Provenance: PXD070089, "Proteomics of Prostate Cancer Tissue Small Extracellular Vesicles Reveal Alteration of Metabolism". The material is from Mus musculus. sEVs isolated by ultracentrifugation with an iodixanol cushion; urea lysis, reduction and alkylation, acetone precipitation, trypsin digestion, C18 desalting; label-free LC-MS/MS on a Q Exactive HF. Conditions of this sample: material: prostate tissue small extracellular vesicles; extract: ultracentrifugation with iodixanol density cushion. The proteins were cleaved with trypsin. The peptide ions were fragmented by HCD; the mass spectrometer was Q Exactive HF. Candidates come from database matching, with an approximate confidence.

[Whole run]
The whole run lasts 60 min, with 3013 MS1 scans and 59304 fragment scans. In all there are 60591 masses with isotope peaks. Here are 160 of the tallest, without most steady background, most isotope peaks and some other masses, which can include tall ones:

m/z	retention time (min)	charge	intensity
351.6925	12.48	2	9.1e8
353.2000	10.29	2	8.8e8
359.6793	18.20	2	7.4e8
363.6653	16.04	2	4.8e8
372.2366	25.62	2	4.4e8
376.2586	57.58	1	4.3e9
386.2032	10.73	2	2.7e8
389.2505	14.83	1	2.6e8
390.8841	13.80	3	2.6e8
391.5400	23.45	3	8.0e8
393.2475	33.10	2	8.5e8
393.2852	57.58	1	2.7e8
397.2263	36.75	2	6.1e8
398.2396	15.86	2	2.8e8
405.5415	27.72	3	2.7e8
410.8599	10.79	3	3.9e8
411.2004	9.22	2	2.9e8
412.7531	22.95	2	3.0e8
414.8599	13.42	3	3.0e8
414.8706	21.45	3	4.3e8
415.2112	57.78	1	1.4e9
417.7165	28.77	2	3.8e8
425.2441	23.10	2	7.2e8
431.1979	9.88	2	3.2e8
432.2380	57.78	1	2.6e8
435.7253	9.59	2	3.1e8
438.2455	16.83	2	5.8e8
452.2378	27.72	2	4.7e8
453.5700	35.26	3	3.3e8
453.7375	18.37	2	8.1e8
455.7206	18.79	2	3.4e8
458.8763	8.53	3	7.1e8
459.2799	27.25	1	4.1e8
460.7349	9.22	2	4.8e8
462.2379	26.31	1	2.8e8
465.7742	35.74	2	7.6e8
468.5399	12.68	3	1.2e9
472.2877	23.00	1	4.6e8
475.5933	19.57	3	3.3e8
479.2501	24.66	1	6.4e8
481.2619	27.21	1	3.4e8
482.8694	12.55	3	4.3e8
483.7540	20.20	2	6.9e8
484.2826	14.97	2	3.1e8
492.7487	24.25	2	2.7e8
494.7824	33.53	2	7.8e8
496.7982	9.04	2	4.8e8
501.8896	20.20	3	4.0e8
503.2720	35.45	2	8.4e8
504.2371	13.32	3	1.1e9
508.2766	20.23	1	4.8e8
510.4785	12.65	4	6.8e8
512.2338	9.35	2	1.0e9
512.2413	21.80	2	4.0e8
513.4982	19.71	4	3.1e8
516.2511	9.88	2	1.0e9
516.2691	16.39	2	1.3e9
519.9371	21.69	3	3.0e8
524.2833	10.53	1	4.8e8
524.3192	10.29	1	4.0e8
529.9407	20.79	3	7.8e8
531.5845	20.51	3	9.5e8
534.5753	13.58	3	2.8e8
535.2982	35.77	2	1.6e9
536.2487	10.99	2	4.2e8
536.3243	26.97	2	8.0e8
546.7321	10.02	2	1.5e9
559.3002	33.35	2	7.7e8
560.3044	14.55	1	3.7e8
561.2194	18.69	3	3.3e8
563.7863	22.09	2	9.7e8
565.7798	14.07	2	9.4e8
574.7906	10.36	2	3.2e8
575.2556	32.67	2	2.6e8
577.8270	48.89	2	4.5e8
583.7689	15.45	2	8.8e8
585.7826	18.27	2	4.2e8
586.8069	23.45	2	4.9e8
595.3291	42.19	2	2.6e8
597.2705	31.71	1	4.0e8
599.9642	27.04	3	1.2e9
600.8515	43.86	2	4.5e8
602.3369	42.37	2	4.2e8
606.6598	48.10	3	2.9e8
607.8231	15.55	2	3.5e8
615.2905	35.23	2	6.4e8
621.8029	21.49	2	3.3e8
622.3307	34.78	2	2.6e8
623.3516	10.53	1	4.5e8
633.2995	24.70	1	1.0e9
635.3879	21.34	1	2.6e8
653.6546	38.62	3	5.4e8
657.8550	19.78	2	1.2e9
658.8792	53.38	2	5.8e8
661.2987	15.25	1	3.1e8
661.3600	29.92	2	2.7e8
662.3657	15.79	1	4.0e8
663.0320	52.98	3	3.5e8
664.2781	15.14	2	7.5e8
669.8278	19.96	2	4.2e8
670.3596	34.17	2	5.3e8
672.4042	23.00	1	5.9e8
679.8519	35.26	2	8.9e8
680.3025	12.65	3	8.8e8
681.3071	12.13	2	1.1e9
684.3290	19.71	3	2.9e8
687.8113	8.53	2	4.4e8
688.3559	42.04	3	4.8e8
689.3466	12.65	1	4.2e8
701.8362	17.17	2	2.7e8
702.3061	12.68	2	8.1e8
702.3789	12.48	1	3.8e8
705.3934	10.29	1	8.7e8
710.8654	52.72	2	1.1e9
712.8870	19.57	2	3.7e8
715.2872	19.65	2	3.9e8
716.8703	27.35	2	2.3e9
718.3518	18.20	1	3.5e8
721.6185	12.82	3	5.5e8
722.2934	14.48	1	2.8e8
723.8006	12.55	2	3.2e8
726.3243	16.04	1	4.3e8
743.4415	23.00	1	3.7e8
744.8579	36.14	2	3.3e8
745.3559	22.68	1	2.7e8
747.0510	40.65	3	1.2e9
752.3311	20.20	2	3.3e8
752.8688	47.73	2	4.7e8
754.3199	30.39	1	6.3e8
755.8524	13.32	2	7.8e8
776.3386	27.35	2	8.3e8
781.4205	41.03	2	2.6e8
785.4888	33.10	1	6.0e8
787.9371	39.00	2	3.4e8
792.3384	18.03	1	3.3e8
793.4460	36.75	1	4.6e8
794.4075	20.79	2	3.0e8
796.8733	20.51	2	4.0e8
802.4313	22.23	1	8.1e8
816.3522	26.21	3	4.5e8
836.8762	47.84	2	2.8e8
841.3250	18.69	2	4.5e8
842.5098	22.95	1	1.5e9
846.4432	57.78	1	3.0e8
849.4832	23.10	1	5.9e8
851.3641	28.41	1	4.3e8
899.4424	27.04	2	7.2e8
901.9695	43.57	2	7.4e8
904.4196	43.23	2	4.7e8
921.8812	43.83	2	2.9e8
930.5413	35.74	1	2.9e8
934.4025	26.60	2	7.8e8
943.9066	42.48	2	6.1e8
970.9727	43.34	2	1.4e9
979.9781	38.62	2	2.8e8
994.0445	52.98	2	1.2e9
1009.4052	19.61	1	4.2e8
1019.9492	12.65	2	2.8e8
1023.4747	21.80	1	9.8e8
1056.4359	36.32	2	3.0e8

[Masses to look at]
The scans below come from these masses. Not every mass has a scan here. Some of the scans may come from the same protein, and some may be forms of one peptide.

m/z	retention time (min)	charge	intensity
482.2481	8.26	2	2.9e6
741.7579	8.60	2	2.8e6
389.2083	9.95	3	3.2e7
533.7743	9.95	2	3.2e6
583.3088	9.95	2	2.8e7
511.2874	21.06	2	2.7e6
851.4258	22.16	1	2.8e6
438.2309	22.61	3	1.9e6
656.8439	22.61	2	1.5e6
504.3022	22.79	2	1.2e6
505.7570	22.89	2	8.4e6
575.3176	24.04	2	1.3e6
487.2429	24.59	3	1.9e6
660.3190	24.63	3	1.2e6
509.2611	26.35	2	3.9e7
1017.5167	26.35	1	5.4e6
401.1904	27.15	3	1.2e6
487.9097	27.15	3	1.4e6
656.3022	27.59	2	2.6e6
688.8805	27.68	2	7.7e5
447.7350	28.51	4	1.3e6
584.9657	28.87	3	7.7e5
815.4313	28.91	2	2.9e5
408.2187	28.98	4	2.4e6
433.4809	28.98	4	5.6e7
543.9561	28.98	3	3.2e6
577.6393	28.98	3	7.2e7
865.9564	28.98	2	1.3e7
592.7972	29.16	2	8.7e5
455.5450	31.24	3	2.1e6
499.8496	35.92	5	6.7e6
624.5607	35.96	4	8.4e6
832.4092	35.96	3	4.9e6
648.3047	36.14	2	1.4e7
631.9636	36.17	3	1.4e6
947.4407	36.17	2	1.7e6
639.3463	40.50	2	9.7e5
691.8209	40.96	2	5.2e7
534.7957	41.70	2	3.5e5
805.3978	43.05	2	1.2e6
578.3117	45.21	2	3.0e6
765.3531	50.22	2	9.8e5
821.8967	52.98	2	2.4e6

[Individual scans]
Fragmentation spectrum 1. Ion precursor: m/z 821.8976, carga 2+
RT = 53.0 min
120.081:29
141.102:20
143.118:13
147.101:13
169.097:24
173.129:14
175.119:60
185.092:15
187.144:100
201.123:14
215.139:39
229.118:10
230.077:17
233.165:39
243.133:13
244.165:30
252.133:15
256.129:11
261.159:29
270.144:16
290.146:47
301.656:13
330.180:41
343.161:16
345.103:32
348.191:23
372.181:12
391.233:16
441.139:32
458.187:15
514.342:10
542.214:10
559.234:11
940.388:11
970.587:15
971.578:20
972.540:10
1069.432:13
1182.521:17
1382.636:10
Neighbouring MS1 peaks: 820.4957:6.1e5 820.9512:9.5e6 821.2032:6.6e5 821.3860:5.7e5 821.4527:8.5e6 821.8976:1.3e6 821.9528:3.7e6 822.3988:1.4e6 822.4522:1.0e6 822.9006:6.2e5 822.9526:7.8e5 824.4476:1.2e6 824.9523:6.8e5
Annotation: 244.165 y2, 391.233 y3, 940.388 y7, 1069.432 y8, 1182.521 y9, 1382.636 y11, 261.159 b2, 348.191 b3, 330.180 b3-H2O, 233.165 a2, 120.081 imm. F
Top candidate: IFSILEEEC(cam)MFPK (99%)
From: Myosin-4 (Myh4, Q5SX39) (or a close relative)

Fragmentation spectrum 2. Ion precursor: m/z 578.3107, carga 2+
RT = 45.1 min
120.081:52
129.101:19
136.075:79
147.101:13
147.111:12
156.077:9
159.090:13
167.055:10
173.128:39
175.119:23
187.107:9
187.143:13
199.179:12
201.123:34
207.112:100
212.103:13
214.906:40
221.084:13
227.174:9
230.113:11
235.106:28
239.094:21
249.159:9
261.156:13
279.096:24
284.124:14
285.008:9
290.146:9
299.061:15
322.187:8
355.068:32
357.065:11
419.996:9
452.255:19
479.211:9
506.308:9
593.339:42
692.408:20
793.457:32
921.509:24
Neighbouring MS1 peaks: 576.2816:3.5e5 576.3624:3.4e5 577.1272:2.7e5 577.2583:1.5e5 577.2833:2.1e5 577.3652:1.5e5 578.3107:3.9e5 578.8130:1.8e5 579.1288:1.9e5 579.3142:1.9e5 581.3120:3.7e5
Annotation: 175.119 y1, 322.187 y2, 506.308 y4, 593.339 y5, 692.408 y6, 793.457 y7, 921.509 y8, 235.106 b2, 452.255 y8-H2O²⁺, 207.112 a2, 173.128 internal TV-CO, 187.107 internal VS, 201.123 internal TV, 212.103 internal QT-H2O, 230.113 internal QT, 120.081 imm. F
Top candidate: SFQTVSALFR (99%)
From: Myosin-4 (Myh4, Q5SX39) (or a close relative)

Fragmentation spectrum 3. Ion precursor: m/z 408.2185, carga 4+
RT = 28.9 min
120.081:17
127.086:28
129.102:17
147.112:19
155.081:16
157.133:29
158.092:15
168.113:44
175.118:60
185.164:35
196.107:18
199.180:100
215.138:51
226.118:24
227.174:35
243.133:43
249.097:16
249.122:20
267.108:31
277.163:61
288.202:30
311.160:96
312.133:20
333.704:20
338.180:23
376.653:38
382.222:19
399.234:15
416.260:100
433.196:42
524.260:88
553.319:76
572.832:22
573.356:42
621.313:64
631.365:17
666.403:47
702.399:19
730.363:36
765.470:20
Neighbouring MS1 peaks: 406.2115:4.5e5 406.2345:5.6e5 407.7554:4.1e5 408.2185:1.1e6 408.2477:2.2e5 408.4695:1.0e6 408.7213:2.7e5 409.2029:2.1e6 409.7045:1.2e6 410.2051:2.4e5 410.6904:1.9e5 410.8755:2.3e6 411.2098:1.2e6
Annotation: 175.118 y1, 288.202 y2, 416.260 y3, 553.319 y4, 277.163 y4²⁺, 666.403 y5, 333.704 y5²⁺, 765.470 y6, 572.832 y9²⁺, 382.222 y9³⁺, 155.081 b2, 226.118 b3, 312.133 b6²⁺, 376.653 b7²⁺, 433.196 b8²⁺, 158.092 y1-NH3, 399.234 y3-NH3, 127.086 a2, 215.138 internal EL-CO, 243.133 internal EL, 249.097 internal EH-H2O, 267.108 internal EH
Top candidate: PGAMEHELVLHQLR (99%)
From: Myosin-4 (Myh4, Q5SX39) (or a close relative)

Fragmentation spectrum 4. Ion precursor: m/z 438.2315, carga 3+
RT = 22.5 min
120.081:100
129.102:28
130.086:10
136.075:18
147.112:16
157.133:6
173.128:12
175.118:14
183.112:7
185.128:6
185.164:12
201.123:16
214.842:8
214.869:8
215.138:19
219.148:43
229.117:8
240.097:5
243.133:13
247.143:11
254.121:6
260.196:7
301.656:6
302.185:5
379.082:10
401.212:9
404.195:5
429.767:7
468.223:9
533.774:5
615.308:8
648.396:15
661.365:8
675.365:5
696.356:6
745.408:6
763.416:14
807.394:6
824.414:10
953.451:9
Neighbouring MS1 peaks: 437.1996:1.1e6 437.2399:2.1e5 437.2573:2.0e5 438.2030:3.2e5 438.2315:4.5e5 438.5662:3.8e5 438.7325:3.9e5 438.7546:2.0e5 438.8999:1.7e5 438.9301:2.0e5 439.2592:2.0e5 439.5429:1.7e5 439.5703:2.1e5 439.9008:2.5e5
Annotation: 147.112 y1, 696.356 y5, 824.414 y6, 953.451 y7, 533.774 y8²⁺, 247.143 b2, 129.102 y1-H2O, 130.086 y1-NH3, 807.394 y6-NH3, 404.195 y6-NH3²⁺, 468.223 y7-H2O²⁺, 219.148 a2, 215.138 internal LE-CO, 243.133 internal LE, 120.081 imm. F, 136.075 imm. Y
Top candidate: FVLEQEEYKK (99%)
From: Myosin-4 (Myh4, Q5SX39) (or a close relative)

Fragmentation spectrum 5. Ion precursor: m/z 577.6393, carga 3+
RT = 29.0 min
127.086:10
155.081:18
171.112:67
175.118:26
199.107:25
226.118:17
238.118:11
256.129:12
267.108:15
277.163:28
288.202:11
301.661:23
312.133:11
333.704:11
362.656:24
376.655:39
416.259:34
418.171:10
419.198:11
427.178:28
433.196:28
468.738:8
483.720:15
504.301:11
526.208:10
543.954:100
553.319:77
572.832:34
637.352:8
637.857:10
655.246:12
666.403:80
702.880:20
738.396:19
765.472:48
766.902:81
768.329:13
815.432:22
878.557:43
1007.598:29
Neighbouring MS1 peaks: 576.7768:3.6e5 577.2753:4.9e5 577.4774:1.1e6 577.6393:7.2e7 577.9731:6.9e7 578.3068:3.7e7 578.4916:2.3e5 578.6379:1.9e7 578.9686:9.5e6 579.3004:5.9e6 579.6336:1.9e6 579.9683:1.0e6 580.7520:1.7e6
Relative to scan 3, this peptide measures about 101.05 Da heavier. The two peak together, so the shorter may have broken off the longer in the ion source. Shared peaks include scan 3's y2, y3, y4, y4²⁺, y5, y5²⁺, y6 and y9²⁺. Shifted by that mass, divided by the ion's charge: that scan's b2 to 256.129 (b3 here), b6²⁺ to 362.656 (b7²⁺ here), b7²⁺ to 427.178 (b8²⁺ here), b8²⁺ to 483.720 (b9²⁺ here).
Annotation: 175.118 y1, 288.202 y2, 416.259 y3, 553.319 y4, 277.163 y4²⁺, 666.403 y5, 333.704 y5²⁺, 765.472 y6, 878.557 y7, 1007.598 y8, 504.301 y8²⁺, 572.832 y9²⁺, 637.352 y10²⁺, 702.880 y11²⁺, 738.396 y12²⁺, 766.902 y13²⁺, 815.432 y14²⁺, 543.954 y14³⁺, 199.107 b2, 256.129 b3, 362.656 b7²⁺, 427.178 b8²⁺, 483.720 b9²⁺, 238.118 b3-H2O, 418.171 b8-H2O²⁺, 171.112 a2, 127.086 internal PG-CO, 155.081 internal PG, 226.118 internal PGA, 267.108 internal EH, 637.857 y10²⁺ iso1
Top candidate: TPGAMEHELVLHQLR (99%)
From: Myosin-4 (Myh4, Q5SX39) (or a close relative)

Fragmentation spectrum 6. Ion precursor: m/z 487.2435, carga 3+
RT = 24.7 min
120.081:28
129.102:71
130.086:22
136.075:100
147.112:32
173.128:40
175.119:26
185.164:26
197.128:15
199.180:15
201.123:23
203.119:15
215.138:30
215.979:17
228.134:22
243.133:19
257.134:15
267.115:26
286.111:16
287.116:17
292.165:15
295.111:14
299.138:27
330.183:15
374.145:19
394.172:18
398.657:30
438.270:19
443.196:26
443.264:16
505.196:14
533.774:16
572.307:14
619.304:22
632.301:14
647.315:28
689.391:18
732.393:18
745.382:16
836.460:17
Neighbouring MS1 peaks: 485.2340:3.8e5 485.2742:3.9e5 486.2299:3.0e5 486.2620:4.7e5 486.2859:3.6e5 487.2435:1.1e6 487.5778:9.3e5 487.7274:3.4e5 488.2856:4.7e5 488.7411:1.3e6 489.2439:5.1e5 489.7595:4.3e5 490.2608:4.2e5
Annotation: 147.112 y1, 438.270 y3, 533.774 y8²⁺, 295.111 b2, 129.102 y1-H2O, 130.086 y1-NH3, 330.183 b3-CH4SO, 443.264 b4-CH4SO, 572.307 b5-CH4SO, 267.115 a2, 120.081 imm. F, 136.075 imm. Y
Top candidate: M(ox)FVLEQEEYKK (60%); other (40%)
From: Myosin-4 (Myh4, Q5SX39) (or a close relative), if the peptide is right

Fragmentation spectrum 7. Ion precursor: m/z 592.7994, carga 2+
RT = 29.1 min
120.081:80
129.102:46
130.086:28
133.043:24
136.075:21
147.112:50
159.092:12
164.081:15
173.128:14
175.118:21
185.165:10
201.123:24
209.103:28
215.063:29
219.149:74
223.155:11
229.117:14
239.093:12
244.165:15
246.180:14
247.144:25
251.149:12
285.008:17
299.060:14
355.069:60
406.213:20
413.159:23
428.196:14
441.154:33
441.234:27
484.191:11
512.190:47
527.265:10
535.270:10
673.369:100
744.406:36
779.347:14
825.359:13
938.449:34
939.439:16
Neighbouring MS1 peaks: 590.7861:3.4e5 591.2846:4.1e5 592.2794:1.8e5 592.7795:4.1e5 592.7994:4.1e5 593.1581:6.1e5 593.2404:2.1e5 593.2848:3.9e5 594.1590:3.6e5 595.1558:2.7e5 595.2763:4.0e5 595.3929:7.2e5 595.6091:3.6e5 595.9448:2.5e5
Annotation: 147.112 y1, 825.359 y6, 938.449 y7, 247.144 b2, 129.102 y1-H2O, 130.086 y1-NH3, 219.149 a2, 120.081 imm. F, 136.075 imm. Y
Top candidate: FVLEQEEYK (50%); other (50%)
From: Myosin-4 (Myh4, Q5SX39) (or a close relative), if the peptide is right

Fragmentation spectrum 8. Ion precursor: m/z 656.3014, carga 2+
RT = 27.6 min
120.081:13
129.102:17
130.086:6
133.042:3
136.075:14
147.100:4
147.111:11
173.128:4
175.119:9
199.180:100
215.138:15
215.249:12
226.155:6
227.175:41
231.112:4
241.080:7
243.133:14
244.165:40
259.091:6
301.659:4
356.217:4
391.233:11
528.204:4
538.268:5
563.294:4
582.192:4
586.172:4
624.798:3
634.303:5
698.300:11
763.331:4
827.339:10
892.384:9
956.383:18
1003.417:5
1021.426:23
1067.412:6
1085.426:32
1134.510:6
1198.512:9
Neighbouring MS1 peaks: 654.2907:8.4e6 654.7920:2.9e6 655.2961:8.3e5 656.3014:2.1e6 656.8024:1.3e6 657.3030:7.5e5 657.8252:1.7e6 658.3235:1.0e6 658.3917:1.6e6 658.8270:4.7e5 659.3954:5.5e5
Annotation: 147.111 y1, 244.165 y2, 391.233 y3, 538.268 y4, 698.300 y5, 827.339 y6, 956.383 y7, 1085.426 y8, 1198.512 y9, 227.175 b2, 356.217 b3, 129.102 y1-H2O, 130.086 y1-NH3, 226.155 y2-H2O, 634.303 y5-CH4SO, 892.384 y7-CH4SO, 1021.426 y8-CH4SO, 1067.412 y8-H2O, 1134.510 y9-CH4SO, 199.180 a2, 215.138 internal LE-CO, 241.080 internal EE-H2O, 243.133 internal LE, 259.091 internal EE, 120.081 imm. F, 133.042 imm. C(cam)
Top candidate: ILEEEC(cam)M(ox)FPK (99%)
From: Myosin-4 (Myh4, Q5SX39) (or a close relative)

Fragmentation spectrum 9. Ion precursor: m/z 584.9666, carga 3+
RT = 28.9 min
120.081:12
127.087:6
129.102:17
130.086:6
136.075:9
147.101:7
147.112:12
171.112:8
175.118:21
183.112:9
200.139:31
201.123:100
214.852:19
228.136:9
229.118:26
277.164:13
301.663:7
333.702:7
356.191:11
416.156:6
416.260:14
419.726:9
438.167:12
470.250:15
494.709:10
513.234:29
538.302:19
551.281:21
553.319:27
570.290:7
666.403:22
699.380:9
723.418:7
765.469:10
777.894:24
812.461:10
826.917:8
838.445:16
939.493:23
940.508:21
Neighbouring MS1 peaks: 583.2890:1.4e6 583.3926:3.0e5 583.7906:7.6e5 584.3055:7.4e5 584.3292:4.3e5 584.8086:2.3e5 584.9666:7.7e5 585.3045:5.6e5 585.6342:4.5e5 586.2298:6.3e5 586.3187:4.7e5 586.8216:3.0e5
Against scan 5, this peptide measures about 21.98 Da heavier. The peaks in common include scan 5's y1, y3, y4, y4²⁺, y5, y5²⁺ and y6. Shifted by that mass, divided by the ion's charge: that scan's b8²⁺ to 438.167, b9²⁺ to 494.709, y13²⁺ to 777.894, y14³⁺ to 551.281.
Annotation: 175.118 y1, 416.260 y3, 553.319 y4, 277.164 y4²⁺, 666.403 y5, 333.702 y5²⁺, 765.469 y6, 777.894 y13²⁺, 551.281 y14³⁺, 438.167 b8²⁺, 494.709 b9²⁺, 171.112 a2, 228.136 a3
Top candidate: TPGAMEHELVLHQLR and a sodium ion in place of a proton (+21.982 Da), position not fixed by the fragments (90%)
From: Myosin-4 (Myh4, Q5SX39) (or a close relative)

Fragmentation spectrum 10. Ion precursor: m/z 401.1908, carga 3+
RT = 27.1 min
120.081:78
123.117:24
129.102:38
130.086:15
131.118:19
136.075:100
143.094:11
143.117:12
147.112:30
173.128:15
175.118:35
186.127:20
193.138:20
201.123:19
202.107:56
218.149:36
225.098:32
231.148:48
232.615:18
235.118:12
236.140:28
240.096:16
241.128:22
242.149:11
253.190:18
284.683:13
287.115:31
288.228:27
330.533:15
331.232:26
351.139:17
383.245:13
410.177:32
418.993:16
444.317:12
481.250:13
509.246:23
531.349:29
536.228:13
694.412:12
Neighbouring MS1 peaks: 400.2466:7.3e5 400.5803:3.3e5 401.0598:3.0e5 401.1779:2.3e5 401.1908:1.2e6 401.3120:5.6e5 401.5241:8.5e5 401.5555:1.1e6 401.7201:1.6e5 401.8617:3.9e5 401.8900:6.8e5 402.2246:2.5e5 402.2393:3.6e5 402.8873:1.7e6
Annotation: no assignments
Top candidate: no confident match

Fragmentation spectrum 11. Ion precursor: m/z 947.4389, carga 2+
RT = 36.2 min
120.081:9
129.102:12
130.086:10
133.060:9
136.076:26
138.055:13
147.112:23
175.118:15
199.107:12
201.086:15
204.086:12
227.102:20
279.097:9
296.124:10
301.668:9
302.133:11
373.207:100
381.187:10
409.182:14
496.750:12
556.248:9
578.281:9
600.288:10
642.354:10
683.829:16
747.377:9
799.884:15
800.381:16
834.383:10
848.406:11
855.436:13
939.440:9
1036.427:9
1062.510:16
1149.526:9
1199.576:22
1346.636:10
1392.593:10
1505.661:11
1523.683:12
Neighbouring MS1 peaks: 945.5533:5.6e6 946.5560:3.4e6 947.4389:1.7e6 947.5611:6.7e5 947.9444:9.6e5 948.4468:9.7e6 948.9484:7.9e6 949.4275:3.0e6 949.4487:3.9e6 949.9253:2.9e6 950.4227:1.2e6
Annotation: 133.060 y1, 296.124 y2, 201.086 b2, 409.182 b4, 556.248 b5, 855.436 b8, 496.750 b9²⁺, 578.281 b10²⁺, 799.884 b15²⁺, 279.097 y2-NH3, 683.829 b13-H2O²⁺, 381.187 a4, 120.081 imm. F, 136.076 imm. Y, 800.381 b15²⁺ iso1
Top candidate: AEAHFSLVHYAGTVDYN (99%)
From: Myosin-4 (Myh4, Q5SX39) (or a close relative)

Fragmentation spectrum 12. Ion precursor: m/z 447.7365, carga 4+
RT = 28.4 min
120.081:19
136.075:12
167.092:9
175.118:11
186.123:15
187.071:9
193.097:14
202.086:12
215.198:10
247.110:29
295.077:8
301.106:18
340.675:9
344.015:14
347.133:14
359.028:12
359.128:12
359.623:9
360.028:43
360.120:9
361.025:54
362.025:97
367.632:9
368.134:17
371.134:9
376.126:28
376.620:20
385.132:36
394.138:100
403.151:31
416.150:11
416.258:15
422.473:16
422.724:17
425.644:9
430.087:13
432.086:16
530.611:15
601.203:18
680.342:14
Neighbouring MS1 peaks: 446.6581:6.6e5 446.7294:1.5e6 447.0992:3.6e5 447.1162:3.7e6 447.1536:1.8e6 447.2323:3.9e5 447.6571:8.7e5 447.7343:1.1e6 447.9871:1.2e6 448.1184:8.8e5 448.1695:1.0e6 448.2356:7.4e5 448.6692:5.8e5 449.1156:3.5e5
Annotation: no assignments
Top candidate: unassigned

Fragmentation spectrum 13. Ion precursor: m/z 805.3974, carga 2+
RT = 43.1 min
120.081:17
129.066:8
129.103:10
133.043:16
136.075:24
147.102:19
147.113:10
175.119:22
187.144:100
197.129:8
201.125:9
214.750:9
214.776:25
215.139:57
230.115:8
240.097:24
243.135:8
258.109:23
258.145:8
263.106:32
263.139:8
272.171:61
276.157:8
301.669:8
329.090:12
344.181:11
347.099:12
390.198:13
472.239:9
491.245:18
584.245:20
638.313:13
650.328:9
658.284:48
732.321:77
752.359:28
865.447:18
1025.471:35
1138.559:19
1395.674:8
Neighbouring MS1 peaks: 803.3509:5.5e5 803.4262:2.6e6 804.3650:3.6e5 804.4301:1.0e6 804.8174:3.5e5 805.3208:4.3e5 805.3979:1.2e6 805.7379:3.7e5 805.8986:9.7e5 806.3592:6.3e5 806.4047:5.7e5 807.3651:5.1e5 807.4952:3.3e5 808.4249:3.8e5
Annotation: 147.113 y1, 276.157 y2, 390.198 y3, 491.245 y4, 638.313 y5, 752.359 y6, 865.447 y7, 1025.471 y8, 1138.559 y9, 215.139 b2, 344.181 b3, 472.239 b4, 129.103 y1-H2O, 258.145 y2-H2O, 197.129 b2-H2O, 187.144 a2, 230.115 internal EQ-CO, 240.097 internal EQ-H2O, 243.135 internal LE, 258.109 internal EQ, 120.081 imm. F, 133.043 imm. C(cam)
Top candidate: TLEQLC(cam)INFTNEK (99%)
From: Myosin-4 (Myh4, Q5SX39)

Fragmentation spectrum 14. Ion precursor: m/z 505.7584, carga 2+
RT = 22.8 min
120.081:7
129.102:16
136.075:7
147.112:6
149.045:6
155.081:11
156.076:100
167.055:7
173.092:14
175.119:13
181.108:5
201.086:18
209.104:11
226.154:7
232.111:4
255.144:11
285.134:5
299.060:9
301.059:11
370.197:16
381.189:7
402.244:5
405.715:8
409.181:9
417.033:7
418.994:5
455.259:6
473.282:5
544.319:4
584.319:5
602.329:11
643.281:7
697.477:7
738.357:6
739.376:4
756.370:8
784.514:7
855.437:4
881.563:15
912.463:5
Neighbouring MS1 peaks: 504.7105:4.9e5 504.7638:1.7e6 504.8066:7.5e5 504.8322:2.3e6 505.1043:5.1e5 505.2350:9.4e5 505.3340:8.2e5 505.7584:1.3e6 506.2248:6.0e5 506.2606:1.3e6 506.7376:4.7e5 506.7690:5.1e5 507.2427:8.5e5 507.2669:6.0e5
Compared with scan 11, this peptide measures about 883.36 Da lighter. The peaks in common include that scan's b2, b4 and b8.
Annotation: 156.076 y1, 255.144 y2, 455.259 y4, 602.329 y5, 370.197 y6²⁺, 405.715 y7²⁺, 201.086 b2, 409.181 b4, 643.281 b6, 756.370 b7, 855.437 b8, 584.319 y5-H2O, 738.357 b7-H2O, 173.092 a2, 381.189 a4, 181.108 internal AH-CO, 209.104 internal AH, 285.134 internal HF, 120.081 imm. F
Top candidate: AEAHFSLVH (99%)
From: Myosin-4 (Myh4, Q5SX39) (or a close relative)

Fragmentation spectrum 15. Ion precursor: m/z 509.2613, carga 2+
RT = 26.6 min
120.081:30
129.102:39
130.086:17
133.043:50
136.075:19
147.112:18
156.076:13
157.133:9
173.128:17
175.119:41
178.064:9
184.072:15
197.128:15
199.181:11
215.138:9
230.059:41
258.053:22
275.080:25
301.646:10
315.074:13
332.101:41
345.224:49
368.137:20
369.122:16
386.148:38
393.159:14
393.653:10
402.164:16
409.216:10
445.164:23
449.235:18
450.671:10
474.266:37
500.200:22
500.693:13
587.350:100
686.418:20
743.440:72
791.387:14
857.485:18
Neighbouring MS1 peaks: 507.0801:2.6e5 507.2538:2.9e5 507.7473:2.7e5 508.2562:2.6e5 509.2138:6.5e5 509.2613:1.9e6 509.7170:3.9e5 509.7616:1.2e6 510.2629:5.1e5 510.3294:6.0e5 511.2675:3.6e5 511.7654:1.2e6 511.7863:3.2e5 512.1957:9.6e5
Annotation: 175.119 y1, 345.224 y3, 474.266 y4, 587.350 y5, 686.418 y6, 743.440 y7, 857.485 y8, 275.080 b2, 332.101 b3, 258.053 b2-NH3, 315.074 b3-NH3, 133.043 a1
Top candidate: C(cam)NGVLEGIR (99%)
From: Myosin-4 (Myh4, Q5SX39) (or a close relative)

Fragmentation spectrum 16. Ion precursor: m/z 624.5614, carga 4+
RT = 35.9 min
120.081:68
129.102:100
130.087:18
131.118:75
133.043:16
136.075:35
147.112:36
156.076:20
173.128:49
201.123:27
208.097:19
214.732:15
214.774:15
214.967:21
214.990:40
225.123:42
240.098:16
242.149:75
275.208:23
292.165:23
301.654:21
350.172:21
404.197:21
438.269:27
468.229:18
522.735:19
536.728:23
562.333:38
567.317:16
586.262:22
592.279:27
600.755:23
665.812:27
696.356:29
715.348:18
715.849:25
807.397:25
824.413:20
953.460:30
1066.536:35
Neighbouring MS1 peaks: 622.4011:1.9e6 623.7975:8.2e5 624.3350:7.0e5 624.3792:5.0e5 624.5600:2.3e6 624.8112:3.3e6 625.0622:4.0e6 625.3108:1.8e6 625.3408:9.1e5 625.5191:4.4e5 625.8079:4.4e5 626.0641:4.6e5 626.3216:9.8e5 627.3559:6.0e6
Relative to scan 4, the neutral mass is about 1182.54 Da heavier. The peaks in common include that scan's y1, y5, y6 and y7.
Annotation: 147.112 y1, 275.208 y2, 438.269 y3, 567.317 y4, 696.356 y5, 824.413 y6, 953.460 y7, 1066.536 y8, 242.149 b2, 592.279 b9²⁺, 665.812 b10²⁺, 715.348 b11²⁺, 129.102 y1-H2O, 130.087 y1-NH3, 807.397 y6-NH3, 404.197 y6-NH3²⁺, 468.229 y7-H2O²⁺, 225.123 b2-NH3, 292.165 internal YK, 120.081 imm. F, 136.075 imm. Y, 715.849 b11²⁺ iso1
Top candidate: LQQFFNHHMFVLEQEEYKK (99%)
From: Myosin-4 (Myh4, Q5SX39) (or a close relative)

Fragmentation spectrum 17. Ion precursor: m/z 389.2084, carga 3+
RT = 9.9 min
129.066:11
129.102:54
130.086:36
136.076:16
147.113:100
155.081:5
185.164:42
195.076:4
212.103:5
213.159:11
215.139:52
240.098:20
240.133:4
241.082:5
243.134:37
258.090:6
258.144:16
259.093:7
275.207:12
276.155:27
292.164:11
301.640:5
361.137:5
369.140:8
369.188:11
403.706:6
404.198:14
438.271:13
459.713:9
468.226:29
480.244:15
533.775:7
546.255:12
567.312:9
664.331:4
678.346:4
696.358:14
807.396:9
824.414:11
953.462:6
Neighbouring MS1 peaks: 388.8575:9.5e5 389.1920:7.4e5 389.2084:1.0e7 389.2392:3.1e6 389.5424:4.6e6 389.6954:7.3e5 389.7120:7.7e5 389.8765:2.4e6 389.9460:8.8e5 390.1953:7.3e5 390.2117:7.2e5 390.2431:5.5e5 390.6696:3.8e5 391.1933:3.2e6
Compared with scan 4, the neutral mass is about 147.07 Da lighter. The peaks in common include that scan's y1, y5, y6, y7 and y8²⁺.
Annotation: 147.113 y1, 275.207 y2, 438.271 y3, 567.312 y4, 696.358 y5, 824.414 y6, 953.462 y7, 533.775 y8²⁺, 213.159 b2, 129.102 y1-H2O, 130.086 y1-NH3, 678.346 y5-H2O, 403.706 y6-H2O²⁺, 404.198 y6-NH3²⁺, 468.226 y7-H2O²⁺, 185.164 a2, 215.139 internal LE-CO, 241.082 internal EE-H2O, 243.134 internal LE, 259.093 internal EE, 292.164 internal YK, 136.076 imm. Y
Top candidate: VLEQEEYKK (99%)
From: Myosin-4 (Myh4, Q5SX39) (or a close relative)

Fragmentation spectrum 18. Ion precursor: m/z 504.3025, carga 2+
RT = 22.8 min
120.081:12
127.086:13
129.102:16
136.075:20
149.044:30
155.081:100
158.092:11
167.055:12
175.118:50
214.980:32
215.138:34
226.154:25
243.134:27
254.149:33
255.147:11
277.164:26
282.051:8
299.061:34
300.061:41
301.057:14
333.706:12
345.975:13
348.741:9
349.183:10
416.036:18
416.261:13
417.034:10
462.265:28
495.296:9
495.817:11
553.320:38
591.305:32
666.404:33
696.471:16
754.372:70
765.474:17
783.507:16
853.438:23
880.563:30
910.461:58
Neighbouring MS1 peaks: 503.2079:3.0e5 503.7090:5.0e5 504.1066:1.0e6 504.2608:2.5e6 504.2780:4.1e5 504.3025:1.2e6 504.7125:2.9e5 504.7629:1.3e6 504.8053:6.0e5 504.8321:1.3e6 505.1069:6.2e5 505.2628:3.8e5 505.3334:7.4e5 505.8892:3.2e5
Relative to scan 3, the neutral mass is about 622.25 Da lighter. Recurring here: that scan's y1, y3, y4, y4²⁺, y5, y5²⁺ and y6.
Annotation: 175.118 y1, 416.261 y3, 553.320 y4, 277.164 y4²⁺, 666.404 y5, 333.706 y5²⁺, 765.474 y6, 243.134 b2, 158.092 y1-NH3, 215.138 a2, 495.296 precursor-H2O²⁺
Top candidate: ELVLHQLR (99%)
From: Myosin-4 (Myh4, Q5SX39) (or a close relative)

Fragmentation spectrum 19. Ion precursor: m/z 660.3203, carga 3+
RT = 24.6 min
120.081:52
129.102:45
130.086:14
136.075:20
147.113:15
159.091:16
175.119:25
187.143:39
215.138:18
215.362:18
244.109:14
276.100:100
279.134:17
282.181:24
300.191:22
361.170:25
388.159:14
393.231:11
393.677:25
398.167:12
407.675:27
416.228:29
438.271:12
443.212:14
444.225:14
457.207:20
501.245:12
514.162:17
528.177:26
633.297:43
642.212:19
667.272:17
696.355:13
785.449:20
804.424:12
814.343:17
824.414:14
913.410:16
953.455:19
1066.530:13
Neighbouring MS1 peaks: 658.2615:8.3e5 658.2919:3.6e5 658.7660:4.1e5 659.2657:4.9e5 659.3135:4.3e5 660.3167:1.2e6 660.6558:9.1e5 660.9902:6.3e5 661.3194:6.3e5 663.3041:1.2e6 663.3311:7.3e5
Compared with scan 16, this peptide measures about 516.28 Da lighter. Shared peaks include scan 16's y1, y3, y5, y6, y7 and y8. Moved by the same mass, divided by the ion's charge: that scan's b10²⁺ to 407.675 (b6²⁺ here), b11²⁺ to 457.207 (b7²⁺ here).
Annotation: 147.113 y1, 438.271 y3, 696.355 y5, 824.414 y6, 953.455 y7, 1066.530 y8, 667.272 b5, 814.343 b6, 407.675 b6²⁺, 913.410 b7, 457.207 b7²⁺, 129.102 y1-H2O, 130.086 y1-NH3, 244.109 b2-H2O, 633.297 b10-H2O²⁺, 120.081 imm. F, 136.075 imm. Y
Top candidate: FNHHMFVLEQEEYKK (99%)
From: Myosin-4 (Myh4, Q5SX39) (or a close relative)

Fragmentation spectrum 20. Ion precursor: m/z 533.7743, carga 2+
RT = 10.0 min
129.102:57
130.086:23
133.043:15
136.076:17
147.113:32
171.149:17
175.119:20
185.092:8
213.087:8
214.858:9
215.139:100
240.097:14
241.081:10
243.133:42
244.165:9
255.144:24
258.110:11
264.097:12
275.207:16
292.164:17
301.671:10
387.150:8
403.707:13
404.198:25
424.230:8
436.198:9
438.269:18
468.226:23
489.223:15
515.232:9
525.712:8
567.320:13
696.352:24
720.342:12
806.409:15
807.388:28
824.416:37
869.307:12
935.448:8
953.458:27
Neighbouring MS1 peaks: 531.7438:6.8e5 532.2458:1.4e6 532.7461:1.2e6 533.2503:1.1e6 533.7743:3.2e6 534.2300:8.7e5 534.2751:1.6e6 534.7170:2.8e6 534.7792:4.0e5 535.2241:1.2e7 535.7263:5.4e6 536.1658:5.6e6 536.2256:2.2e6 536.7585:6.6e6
Against scan 17, this peptide measures about 99.07 Da lighter. The two peak together, so the shorter may have broken off the longer in the ion source. The peaks in common include that scan's y1, y2, y3, y4, y5, y6 and y7.
Annotation: 147.113 y1, 275.207 y2, 438.269 y3, 567.320 y4, 696.352 y5, 824.416 y6, 953.458 y7, 243.133 b2, 129.102 y1-H2O, 130.086 y1-NH3, 806.409 y6-H2O, 807.388 y6-NH3, 403.707 y6-H2O²⁺, 404.198 y6-NH3²⁺, 935.448 y7-H2O, 468.226 y7-H2O²⁺, 215.139 a2, 240.097 internal EQ-H2O, 258.110 internal EQ, 292.164 internal YK, 387.150 internal EQE, 136.076 imm. Y
Top candidate: LEQEEYKK (99%)
From: Myosin-4 (Myh4, Q5SX39) (or a close relative)

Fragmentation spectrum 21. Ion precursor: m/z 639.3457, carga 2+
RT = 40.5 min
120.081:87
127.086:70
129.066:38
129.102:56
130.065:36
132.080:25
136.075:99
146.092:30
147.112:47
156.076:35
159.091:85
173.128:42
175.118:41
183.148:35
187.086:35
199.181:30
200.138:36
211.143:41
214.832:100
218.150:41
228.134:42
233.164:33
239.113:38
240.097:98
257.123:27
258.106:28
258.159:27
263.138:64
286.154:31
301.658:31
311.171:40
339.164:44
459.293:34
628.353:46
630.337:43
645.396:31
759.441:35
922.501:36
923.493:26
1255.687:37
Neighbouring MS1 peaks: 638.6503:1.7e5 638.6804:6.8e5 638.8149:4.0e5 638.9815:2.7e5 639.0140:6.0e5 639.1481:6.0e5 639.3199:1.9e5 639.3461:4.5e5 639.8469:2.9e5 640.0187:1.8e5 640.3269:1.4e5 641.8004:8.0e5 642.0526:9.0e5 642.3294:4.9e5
Annotation: 147.112 y1, 218.150 y2, 459.293 y5, 645.396 y7, 759.441 y8, 922.501 y9, 257.123 b2, 129.102 y1-H2O, 200.138 y2-H2O, 239.113 b2-H2O, 240.097 b2-NH3, 339.164 b3-NH3, 630.337 precursor-H2O²⁺, 228.134 internal VGA, 136.075 imm. Y
Top candidate: QQVYNSVGALAK (99%)
From: Myosin-4 (Myh4, Q5SX39) (or a close relative)

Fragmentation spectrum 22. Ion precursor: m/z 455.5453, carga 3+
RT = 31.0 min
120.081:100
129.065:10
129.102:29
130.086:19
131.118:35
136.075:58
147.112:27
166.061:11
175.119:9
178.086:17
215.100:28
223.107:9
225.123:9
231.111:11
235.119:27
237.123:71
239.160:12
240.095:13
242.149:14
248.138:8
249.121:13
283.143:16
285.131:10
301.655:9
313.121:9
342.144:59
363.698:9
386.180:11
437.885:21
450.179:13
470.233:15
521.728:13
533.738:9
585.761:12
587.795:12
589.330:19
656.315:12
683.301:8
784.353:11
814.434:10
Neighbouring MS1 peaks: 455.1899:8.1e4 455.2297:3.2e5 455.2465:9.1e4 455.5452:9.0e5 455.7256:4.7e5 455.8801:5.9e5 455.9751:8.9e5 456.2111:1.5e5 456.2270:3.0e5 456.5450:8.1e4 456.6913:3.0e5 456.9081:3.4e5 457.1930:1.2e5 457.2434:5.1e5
Annotation: 313.121 y2, 450.179 y3, 242.149 b2, 249.121 y2-CH4SO, 386.180 y3-CH4SO, 784.353 y6-CH4SO, 225.123 b2-NH3, 120.081 imm. F
Top candidate: LQQFFNHHM(ox)F (40%); other (60%)
From: Myosin-4 (Myh4, Q5SX39) (or a close relative), if the peptide is right

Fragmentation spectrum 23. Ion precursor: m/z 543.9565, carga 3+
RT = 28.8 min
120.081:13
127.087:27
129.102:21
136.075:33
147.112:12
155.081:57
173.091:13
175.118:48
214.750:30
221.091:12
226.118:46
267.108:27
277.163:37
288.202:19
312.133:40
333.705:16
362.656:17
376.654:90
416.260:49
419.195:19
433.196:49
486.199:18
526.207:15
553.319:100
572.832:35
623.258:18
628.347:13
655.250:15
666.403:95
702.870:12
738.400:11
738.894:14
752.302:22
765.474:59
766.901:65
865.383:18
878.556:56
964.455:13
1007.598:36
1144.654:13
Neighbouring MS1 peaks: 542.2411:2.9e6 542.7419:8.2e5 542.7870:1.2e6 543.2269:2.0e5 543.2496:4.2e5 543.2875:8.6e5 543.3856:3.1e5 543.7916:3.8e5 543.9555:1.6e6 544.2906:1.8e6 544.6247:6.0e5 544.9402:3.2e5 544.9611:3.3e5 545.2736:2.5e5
Same neutral mass as scan 3, in a different charge state and at about the same time. Recurring here: that scan's y2, y3, y4, y4²⁺, y5, y5²⁺, y6 and y9²⁺.
Annotation: 175.118 y1, 288.202 y2, 416.260 y3, 553.319 y4, 277.163 y4²⁺, 666.403 y5, 333.705 y5²⁺, 765.474 y6, 878.556 y7, 1007.598 y8, 1144.654 y9, 572.832 y9²⁺, 702.870 y11²⁺, 766.901 y13²⁺, 155.081 b2, 226.118 b3, 486.199 b5, 623.258 b6, 312.133 b6²⁺, 752.302 b7, 376.654 b7²⁺, 865.383 b8, 433.196 b8²⁺, 964.455 b9, 628.347 y10-H2O²⁺, 127.087 a2, 267.108 internal EH
Top candidate: PGAMEHELVLHQLR (99%)
From: Myosin-4 (Myh4, Q5SX39) (or a close relative)

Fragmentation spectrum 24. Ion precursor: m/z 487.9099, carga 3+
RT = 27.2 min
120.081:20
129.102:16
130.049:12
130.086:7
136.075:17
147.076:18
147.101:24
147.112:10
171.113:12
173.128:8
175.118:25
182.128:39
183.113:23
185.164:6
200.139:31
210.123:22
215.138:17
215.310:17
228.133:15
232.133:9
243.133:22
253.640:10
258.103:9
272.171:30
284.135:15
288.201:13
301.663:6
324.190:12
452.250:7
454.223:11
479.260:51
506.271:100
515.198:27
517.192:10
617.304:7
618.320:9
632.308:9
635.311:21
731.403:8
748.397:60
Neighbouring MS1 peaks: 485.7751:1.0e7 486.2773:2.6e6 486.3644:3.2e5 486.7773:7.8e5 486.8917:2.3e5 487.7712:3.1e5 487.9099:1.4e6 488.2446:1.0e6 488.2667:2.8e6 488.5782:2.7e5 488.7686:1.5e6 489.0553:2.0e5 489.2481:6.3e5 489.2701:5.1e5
Compared with scan 5, the neutral mass is about 269.19 Da lighter. Shifted by that mass, divided by the ion's charge: that scan's y3 to 147.076 (y1 here), y4 to 284.135 (y2 here), y13²⁺ to 632.308 (y11²⁺ here).
Annotation: 147.076 y1, 284.135 y2, 632.308 y11²⁺, 130.049 y1-NH3, 479.260 y4-NH3, 171.113 a2, 228.133 a3
Top candidate: TPGAMEHELVLHQ (65%); other (35%)
From: Myosin-4 (Myh4, Q5SX39) (or a close relative), if the peptide is right

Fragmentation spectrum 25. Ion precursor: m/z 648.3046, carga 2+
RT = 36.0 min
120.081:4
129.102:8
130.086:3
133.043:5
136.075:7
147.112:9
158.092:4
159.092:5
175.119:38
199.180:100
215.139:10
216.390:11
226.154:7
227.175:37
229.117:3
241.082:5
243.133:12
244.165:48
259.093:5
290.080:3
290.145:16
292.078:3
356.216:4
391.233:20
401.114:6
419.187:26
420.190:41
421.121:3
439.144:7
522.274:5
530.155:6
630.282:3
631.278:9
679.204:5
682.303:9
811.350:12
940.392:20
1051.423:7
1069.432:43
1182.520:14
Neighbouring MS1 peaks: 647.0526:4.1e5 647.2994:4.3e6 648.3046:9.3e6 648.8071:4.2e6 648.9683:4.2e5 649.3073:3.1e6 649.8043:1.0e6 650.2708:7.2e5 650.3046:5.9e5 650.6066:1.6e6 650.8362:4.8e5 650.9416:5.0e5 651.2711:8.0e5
Compared with scan 8, the neutral mass is about 15.99 Da lighter. The peaks in common include that scan's b2, b3, y1, y2 and y3. Shifted by that mass: that scan's y4 to 522.274, y5 to 682.303, y6 to 811.350, y7 to 940.392, y8 to 1069.432.
Annotation: 147.112 y1, 244.165 y2, 391.233 y3, 522.274 y4, 682.303 y5, 811.350 y6, 940.392 y7, 1069.432 y8, 1182.520 y9, 227.175 b2, 356.216 b3, 129.102 y1-H2O, 130.086 y1-NH3, 226.154 y2-H2O, 1051.423 y8-H2O, 199.180 a2, 215.139 internal LE-CO, 241.082 internal EE-H2O, 243.133 internal LE, 259.093 internal EE, 290.080 internal EC(cam), 292.078 internal C(cam)M, 421.121 internal EC(cam)M, 439.144 internal C(cam)MF, 120.081 imm. F, 133.043 imm. C(cam)
Top candidate: ILEEEC(cam)MFPK (99%)
From: Myosin-4 (Myh4, Q5SX39) (or a close relative)

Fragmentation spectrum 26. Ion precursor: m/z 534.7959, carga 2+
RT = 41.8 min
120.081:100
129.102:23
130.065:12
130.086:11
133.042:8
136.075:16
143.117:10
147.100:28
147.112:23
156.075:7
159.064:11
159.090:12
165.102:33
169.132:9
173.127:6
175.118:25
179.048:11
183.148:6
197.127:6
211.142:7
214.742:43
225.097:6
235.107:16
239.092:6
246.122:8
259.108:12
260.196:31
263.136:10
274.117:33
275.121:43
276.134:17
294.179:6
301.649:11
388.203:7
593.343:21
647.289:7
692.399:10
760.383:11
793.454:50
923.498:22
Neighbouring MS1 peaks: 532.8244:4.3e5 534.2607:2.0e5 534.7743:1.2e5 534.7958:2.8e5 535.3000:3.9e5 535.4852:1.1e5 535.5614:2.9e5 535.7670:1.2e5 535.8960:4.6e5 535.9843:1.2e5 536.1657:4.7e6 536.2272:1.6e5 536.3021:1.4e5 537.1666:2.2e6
Against scan 2, the neutral mass is about 87.03 Da lighter. The peaks in common include that scan's y1, y5 and y7.
Annotation: 175.118 y1, 593.343 y5, 793.454 y7, 276.134 b2, 259.108 b2-NH3, 120.081 imm. F
Top candidate: FQTVSALFR (98%)
From: Myosin-4 (Myh4, Q5SX39) (or a close relative)

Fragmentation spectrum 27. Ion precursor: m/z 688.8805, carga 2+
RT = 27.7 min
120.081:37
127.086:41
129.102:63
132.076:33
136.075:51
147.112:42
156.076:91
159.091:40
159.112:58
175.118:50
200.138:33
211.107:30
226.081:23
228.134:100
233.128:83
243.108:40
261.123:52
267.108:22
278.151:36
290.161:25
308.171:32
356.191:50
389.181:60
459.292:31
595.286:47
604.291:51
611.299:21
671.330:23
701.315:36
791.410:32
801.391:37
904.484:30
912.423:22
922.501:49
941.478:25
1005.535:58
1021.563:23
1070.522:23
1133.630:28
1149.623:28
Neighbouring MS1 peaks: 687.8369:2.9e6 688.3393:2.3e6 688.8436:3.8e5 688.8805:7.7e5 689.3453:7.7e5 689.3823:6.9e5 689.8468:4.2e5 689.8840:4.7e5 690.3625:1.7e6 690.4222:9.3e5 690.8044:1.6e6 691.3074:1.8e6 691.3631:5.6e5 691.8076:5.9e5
Compared with scan 21, the neutral mass is about 99.07 Da heavier. The peaks in common include that scan's y1, y5 and y9. Moved by the same mass: scan 21's b2 to 356.191 (b3 here).
Annotation: 147.112 y1, 459.292 y5, 922.501 y9, 1021.563 y10, 1149.623 y11, 228.134 b2, 356.191 b3, 129.102 y1-H2O, 904.484 y9-H2O, 211.107 b2-NH3, 801.391 b7-H2O, 200.138 a2, 136.075 imm. Y
Top candidate: VQQVYNSVGALAK (90%)
From: Myosin-4 (Myh4, Q5SX39) (or a close relative)

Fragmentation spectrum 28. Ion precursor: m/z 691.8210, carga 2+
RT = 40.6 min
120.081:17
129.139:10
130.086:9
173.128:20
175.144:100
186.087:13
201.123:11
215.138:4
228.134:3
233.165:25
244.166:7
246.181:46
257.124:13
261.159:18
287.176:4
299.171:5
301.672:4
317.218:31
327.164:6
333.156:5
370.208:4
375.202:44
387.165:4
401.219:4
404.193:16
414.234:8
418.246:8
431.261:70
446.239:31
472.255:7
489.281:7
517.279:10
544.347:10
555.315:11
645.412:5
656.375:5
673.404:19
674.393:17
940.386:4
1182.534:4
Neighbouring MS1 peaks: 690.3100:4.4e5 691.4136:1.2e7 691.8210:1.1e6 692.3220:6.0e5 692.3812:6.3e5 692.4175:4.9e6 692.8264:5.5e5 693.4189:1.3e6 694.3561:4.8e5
Annotation: no assignments
Top candidate: unassigned

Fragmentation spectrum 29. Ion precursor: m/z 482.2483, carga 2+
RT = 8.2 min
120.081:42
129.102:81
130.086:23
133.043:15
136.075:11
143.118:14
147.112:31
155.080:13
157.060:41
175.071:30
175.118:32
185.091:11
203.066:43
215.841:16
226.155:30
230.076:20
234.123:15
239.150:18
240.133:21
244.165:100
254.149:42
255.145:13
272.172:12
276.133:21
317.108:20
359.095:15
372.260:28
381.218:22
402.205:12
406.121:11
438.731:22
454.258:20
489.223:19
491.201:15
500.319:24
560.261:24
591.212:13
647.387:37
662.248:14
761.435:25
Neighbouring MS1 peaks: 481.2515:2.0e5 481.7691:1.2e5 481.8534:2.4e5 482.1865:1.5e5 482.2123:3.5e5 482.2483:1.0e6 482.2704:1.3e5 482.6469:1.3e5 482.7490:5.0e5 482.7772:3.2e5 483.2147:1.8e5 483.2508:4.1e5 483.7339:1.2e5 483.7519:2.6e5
Annotation: 147.112 y1, 244.165 y2, 372.260 y3, 500.319 y4, 647.387 y5, 761.435 y6, 381.218 y6²⁺, 438.731 y7²⁺, 203.066 b2, 317.108 b3, 129.102 y1-H2O, 130.086 y1-NH3, 226.155 y2-H2O, 175.071 a2, 230.076 internal N(deam)N, 276.133 internal FQ, 120.081 imm. F
Top candidate: SN(deam)NFQKPK (99%)
From: Myosin-4 (Myh4, Q5SX39) (or a close relative)

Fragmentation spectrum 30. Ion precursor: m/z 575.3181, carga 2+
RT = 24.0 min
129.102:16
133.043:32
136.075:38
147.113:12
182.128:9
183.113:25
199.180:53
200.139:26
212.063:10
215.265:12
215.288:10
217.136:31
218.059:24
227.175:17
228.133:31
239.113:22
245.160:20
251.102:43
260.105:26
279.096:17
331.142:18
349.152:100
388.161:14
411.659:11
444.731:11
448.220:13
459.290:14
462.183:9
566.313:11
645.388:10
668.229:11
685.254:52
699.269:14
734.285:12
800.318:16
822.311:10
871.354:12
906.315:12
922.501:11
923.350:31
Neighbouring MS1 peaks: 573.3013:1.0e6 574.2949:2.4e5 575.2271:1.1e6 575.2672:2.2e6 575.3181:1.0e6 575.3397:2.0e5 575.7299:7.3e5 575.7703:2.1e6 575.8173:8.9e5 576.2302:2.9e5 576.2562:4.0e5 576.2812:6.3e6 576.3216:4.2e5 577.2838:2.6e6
Compared with scan 21, this peptide measures about 128.06 Da lighter. Shared peaks include scan 21's y1, y5, y7 and y9.
Annotation: 147.113 y1, 459.290 y5, 645.388 y7, 922.501 y9, 228.133 b2, 129.102 y1-H2O, 200.139 a2, 566.313 precursor-H2O²⁺, 136.075 imm. Y
Top candidate: QVYNSVGALAK (70%); other (30%)
From: Myosin-4 (Myh4, Q5SX39) (or a close relative), if the peptide is right

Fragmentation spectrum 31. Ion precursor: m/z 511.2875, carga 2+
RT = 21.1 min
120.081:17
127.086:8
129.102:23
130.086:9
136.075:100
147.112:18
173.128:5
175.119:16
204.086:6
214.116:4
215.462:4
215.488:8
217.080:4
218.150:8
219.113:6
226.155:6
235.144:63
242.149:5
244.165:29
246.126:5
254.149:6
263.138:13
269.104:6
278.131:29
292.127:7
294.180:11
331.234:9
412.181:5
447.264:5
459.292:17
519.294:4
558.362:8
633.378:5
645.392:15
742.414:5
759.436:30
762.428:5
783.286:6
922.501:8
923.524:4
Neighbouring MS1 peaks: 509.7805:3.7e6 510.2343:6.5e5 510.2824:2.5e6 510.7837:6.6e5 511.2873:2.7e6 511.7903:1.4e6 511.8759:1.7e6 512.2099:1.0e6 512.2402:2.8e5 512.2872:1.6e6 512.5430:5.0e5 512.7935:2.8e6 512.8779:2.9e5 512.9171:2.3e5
Compared with scan 21, this peptide measures about 256.12 Da lighter. Shared peaks include scan 21's y1, y2, y5, y7, y8 and y9.
Annotation: 147.112 y1, 218.150 y2, 331.234 y3, 459.292 y5, 558.362 y6, 645.392 y7, 759.436 y8, 922.501 y9, 263.138 b2, 129.102 y1-H2O, 130.086 y1-NH3, 742.414 y8-NH3, 235.144 a2, 242.149 internal GAL, 136.075 imm. Y
Top candidate: VYNSVGALAK (99%)
From: Myosin-4 (Myh4, Q5SX39) (or a close relative)

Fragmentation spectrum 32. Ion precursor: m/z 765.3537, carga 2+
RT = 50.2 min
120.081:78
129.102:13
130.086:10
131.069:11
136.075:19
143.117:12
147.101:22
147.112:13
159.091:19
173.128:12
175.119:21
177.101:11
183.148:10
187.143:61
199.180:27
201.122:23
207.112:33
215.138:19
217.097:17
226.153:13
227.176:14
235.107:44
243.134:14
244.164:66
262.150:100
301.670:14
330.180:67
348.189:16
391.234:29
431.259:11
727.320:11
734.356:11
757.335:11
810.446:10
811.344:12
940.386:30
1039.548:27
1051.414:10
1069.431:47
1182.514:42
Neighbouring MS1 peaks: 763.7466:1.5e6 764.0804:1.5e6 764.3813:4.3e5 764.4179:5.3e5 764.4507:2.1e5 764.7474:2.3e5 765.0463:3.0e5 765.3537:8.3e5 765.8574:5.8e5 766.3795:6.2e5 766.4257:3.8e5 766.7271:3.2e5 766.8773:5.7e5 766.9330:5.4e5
Relative to scan 1, this peptide measures about 113.09 Da lighter. Shared peaks include that scan's y2, y3, y7, y8 and y9. Shifted by that mass: that scan's b3 to 235.107 (b2 here).
Annotation: 147.112 y1, 244.164 y2, 391.234 y3, 811.344 y6, 940.386 y7, 1069.431 y8, 1182.514 y9, 235.107 b2, 348.189 b3, 129.102 y1-H2O, 130.086 y1-NH3, 226.153 y2-H2O, 1051.414 y8-H2O, 217.097 b2-H2O, 330.180 b3-H2O, 207.112 a2, 173.128 internal SI-CO, 199.180 internal IL-CO, 201.122 internal SI, 215.138 internal LE-CO, 227.176 internal IL, 243.134 internal LE, 120.081 imm. F
Top candidate: FSILEEEC(cam)MFPK (99%)
From: Myosin-4 (Myh4, Q5SX39) (or a close relative)

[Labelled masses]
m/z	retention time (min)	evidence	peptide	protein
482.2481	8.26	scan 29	SN(deam)NFQKPK	Myh4 (or a close relative)
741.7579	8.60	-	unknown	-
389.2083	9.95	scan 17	VLEQEEYKK	Myh4 (or a close relative)
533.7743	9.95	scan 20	LEQEEYKK	Myh4 (or a close relative)
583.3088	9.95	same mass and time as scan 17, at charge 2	VLEQEEYKK	Myh4 (or a close relative)
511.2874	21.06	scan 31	VYNSVGALAK	Myh4 (or a close relative)
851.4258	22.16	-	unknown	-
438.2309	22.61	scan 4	FVLEQEEYKK	Myh4 (or a close relative)
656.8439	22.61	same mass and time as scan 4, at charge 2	FVLEQEEYKK	Myh4 (or a close relative)
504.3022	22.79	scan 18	ELVLHQLR	Myh4 (or a close relative)
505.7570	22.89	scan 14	AEAHFSLVH	Myh4 (or a close relative)
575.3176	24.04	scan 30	QVYNSVGALAK (uncertain)	Myh4 (or a close relative), if the peptide is right
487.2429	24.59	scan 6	M(ox)FVLEQEEYKK (uncertain)	Myh4 (or a close relative), if the peptide is right
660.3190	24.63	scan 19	FNHHMFVLEQEEYKK	Myh4 (or a close relative)
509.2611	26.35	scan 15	C(cam)NGVLEGIR	Myh4 (or a close relative)
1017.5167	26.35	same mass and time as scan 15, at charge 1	C(cam)NGVLEGIR	Myh4 (or a close relative)
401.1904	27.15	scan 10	unknown	-
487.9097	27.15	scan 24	TPGAMEHELVLHQ (uncertain)	Myh4 (or a close relative), if the peptide is right
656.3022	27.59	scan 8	ILEEEC(cam)M(ox)FPK	Myh4 (or a close relative)
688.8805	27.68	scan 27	VQQVYNSVGALAK	Myh4 (or a close relative)
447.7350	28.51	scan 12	unknown	-
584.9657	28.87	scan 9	TPGAMEHELVLHQLR with a sodium ion in place of a proton (+21.982 Da); the site is not settled	Myh4 (or a close relative)
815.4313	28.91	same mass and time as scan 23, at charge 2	PGAMEHELVLHQLR	Myh4 (or a close relative)
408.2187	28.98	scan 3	PGAMEHELVLHQLR	Myh4 (or a close relative)
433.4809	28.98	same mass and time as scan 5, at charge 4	TPGAMEHELVLHQLR	Myh4 (or a close relative)
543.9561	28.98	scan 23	PGAMEHELVLHQLR	Myh4 (or a close relative)
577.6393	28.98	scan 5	TPGAMEHELVLHQLR	Myh4 (or a close relative)
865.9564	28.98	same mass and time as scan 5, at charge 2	TPGAMEHELVLHQLR	Myh4 (or a close relative)
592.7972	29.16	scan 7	FVLEQEEYK (only a guess)	Myh4 (or a close relative), if the peptide is right
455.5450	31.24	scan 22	LQQFFNHHM(ox)F (only a guess)	Myh4 (or a close relative), if the peptide is right
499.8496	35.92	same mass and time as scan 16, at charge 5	LQQFFNHHMFVLEQEEYKK	Myh4 (or a close relative)
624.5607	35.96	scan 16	LQQFFNHHMFVLEQEEYKK	Myh4 (or a close relative)
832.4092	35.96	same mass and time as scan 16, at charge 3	LQQFFNHHMFVLEQEEYKK	Myh4 (or a close relative)
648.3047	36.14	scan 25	ILEEEC(cam)MFPK	Myh4 (or a close relative)
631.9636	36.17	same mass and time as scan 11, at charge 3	AEAHFSLVHYAGTVDYN	Myh4 (or a close relative)
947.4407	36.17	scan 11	AEAHFSLVHYAGTVDYN	Myh4 (or a close relative)
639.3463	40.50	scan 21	QQVYNSVGALAK	Myh4 (or a close relative)
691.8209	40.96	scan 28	unknown	-
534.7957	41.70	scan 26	FQTVSALFR	Myh4 (or a close relative)
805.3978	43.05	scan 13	TLEQLC(cam)INFTNEK	Myh4
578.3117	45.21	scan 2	SFQTVSALFR	Myh4 (or a close relative)
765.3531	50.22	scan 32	FSILEEEC(cam)MFPK	Myh4 (or a close relative)
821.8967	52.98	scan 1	IFSILEEEC(cam)MFPK	Myh4 (or a close relative)

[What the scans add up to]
- Scans 1, 2, 3, 4, 5, 8, 9, 11, 13, 14, 15, 16, 17, 18, 19, 20, 21, 23, 25, 26, 27, 29, 31 and 32: 21 peptides of Myosin-4 (Myh4, Q5SX39). These scans cover residues 420-432, 475-506, 533-545, 563-570, 576-592, 647-656 and 684-707 of its 1939 residues. 20 of the peptides could also come from a close relative. Scans 6, 7, 22, 24 and 30 may belong here too.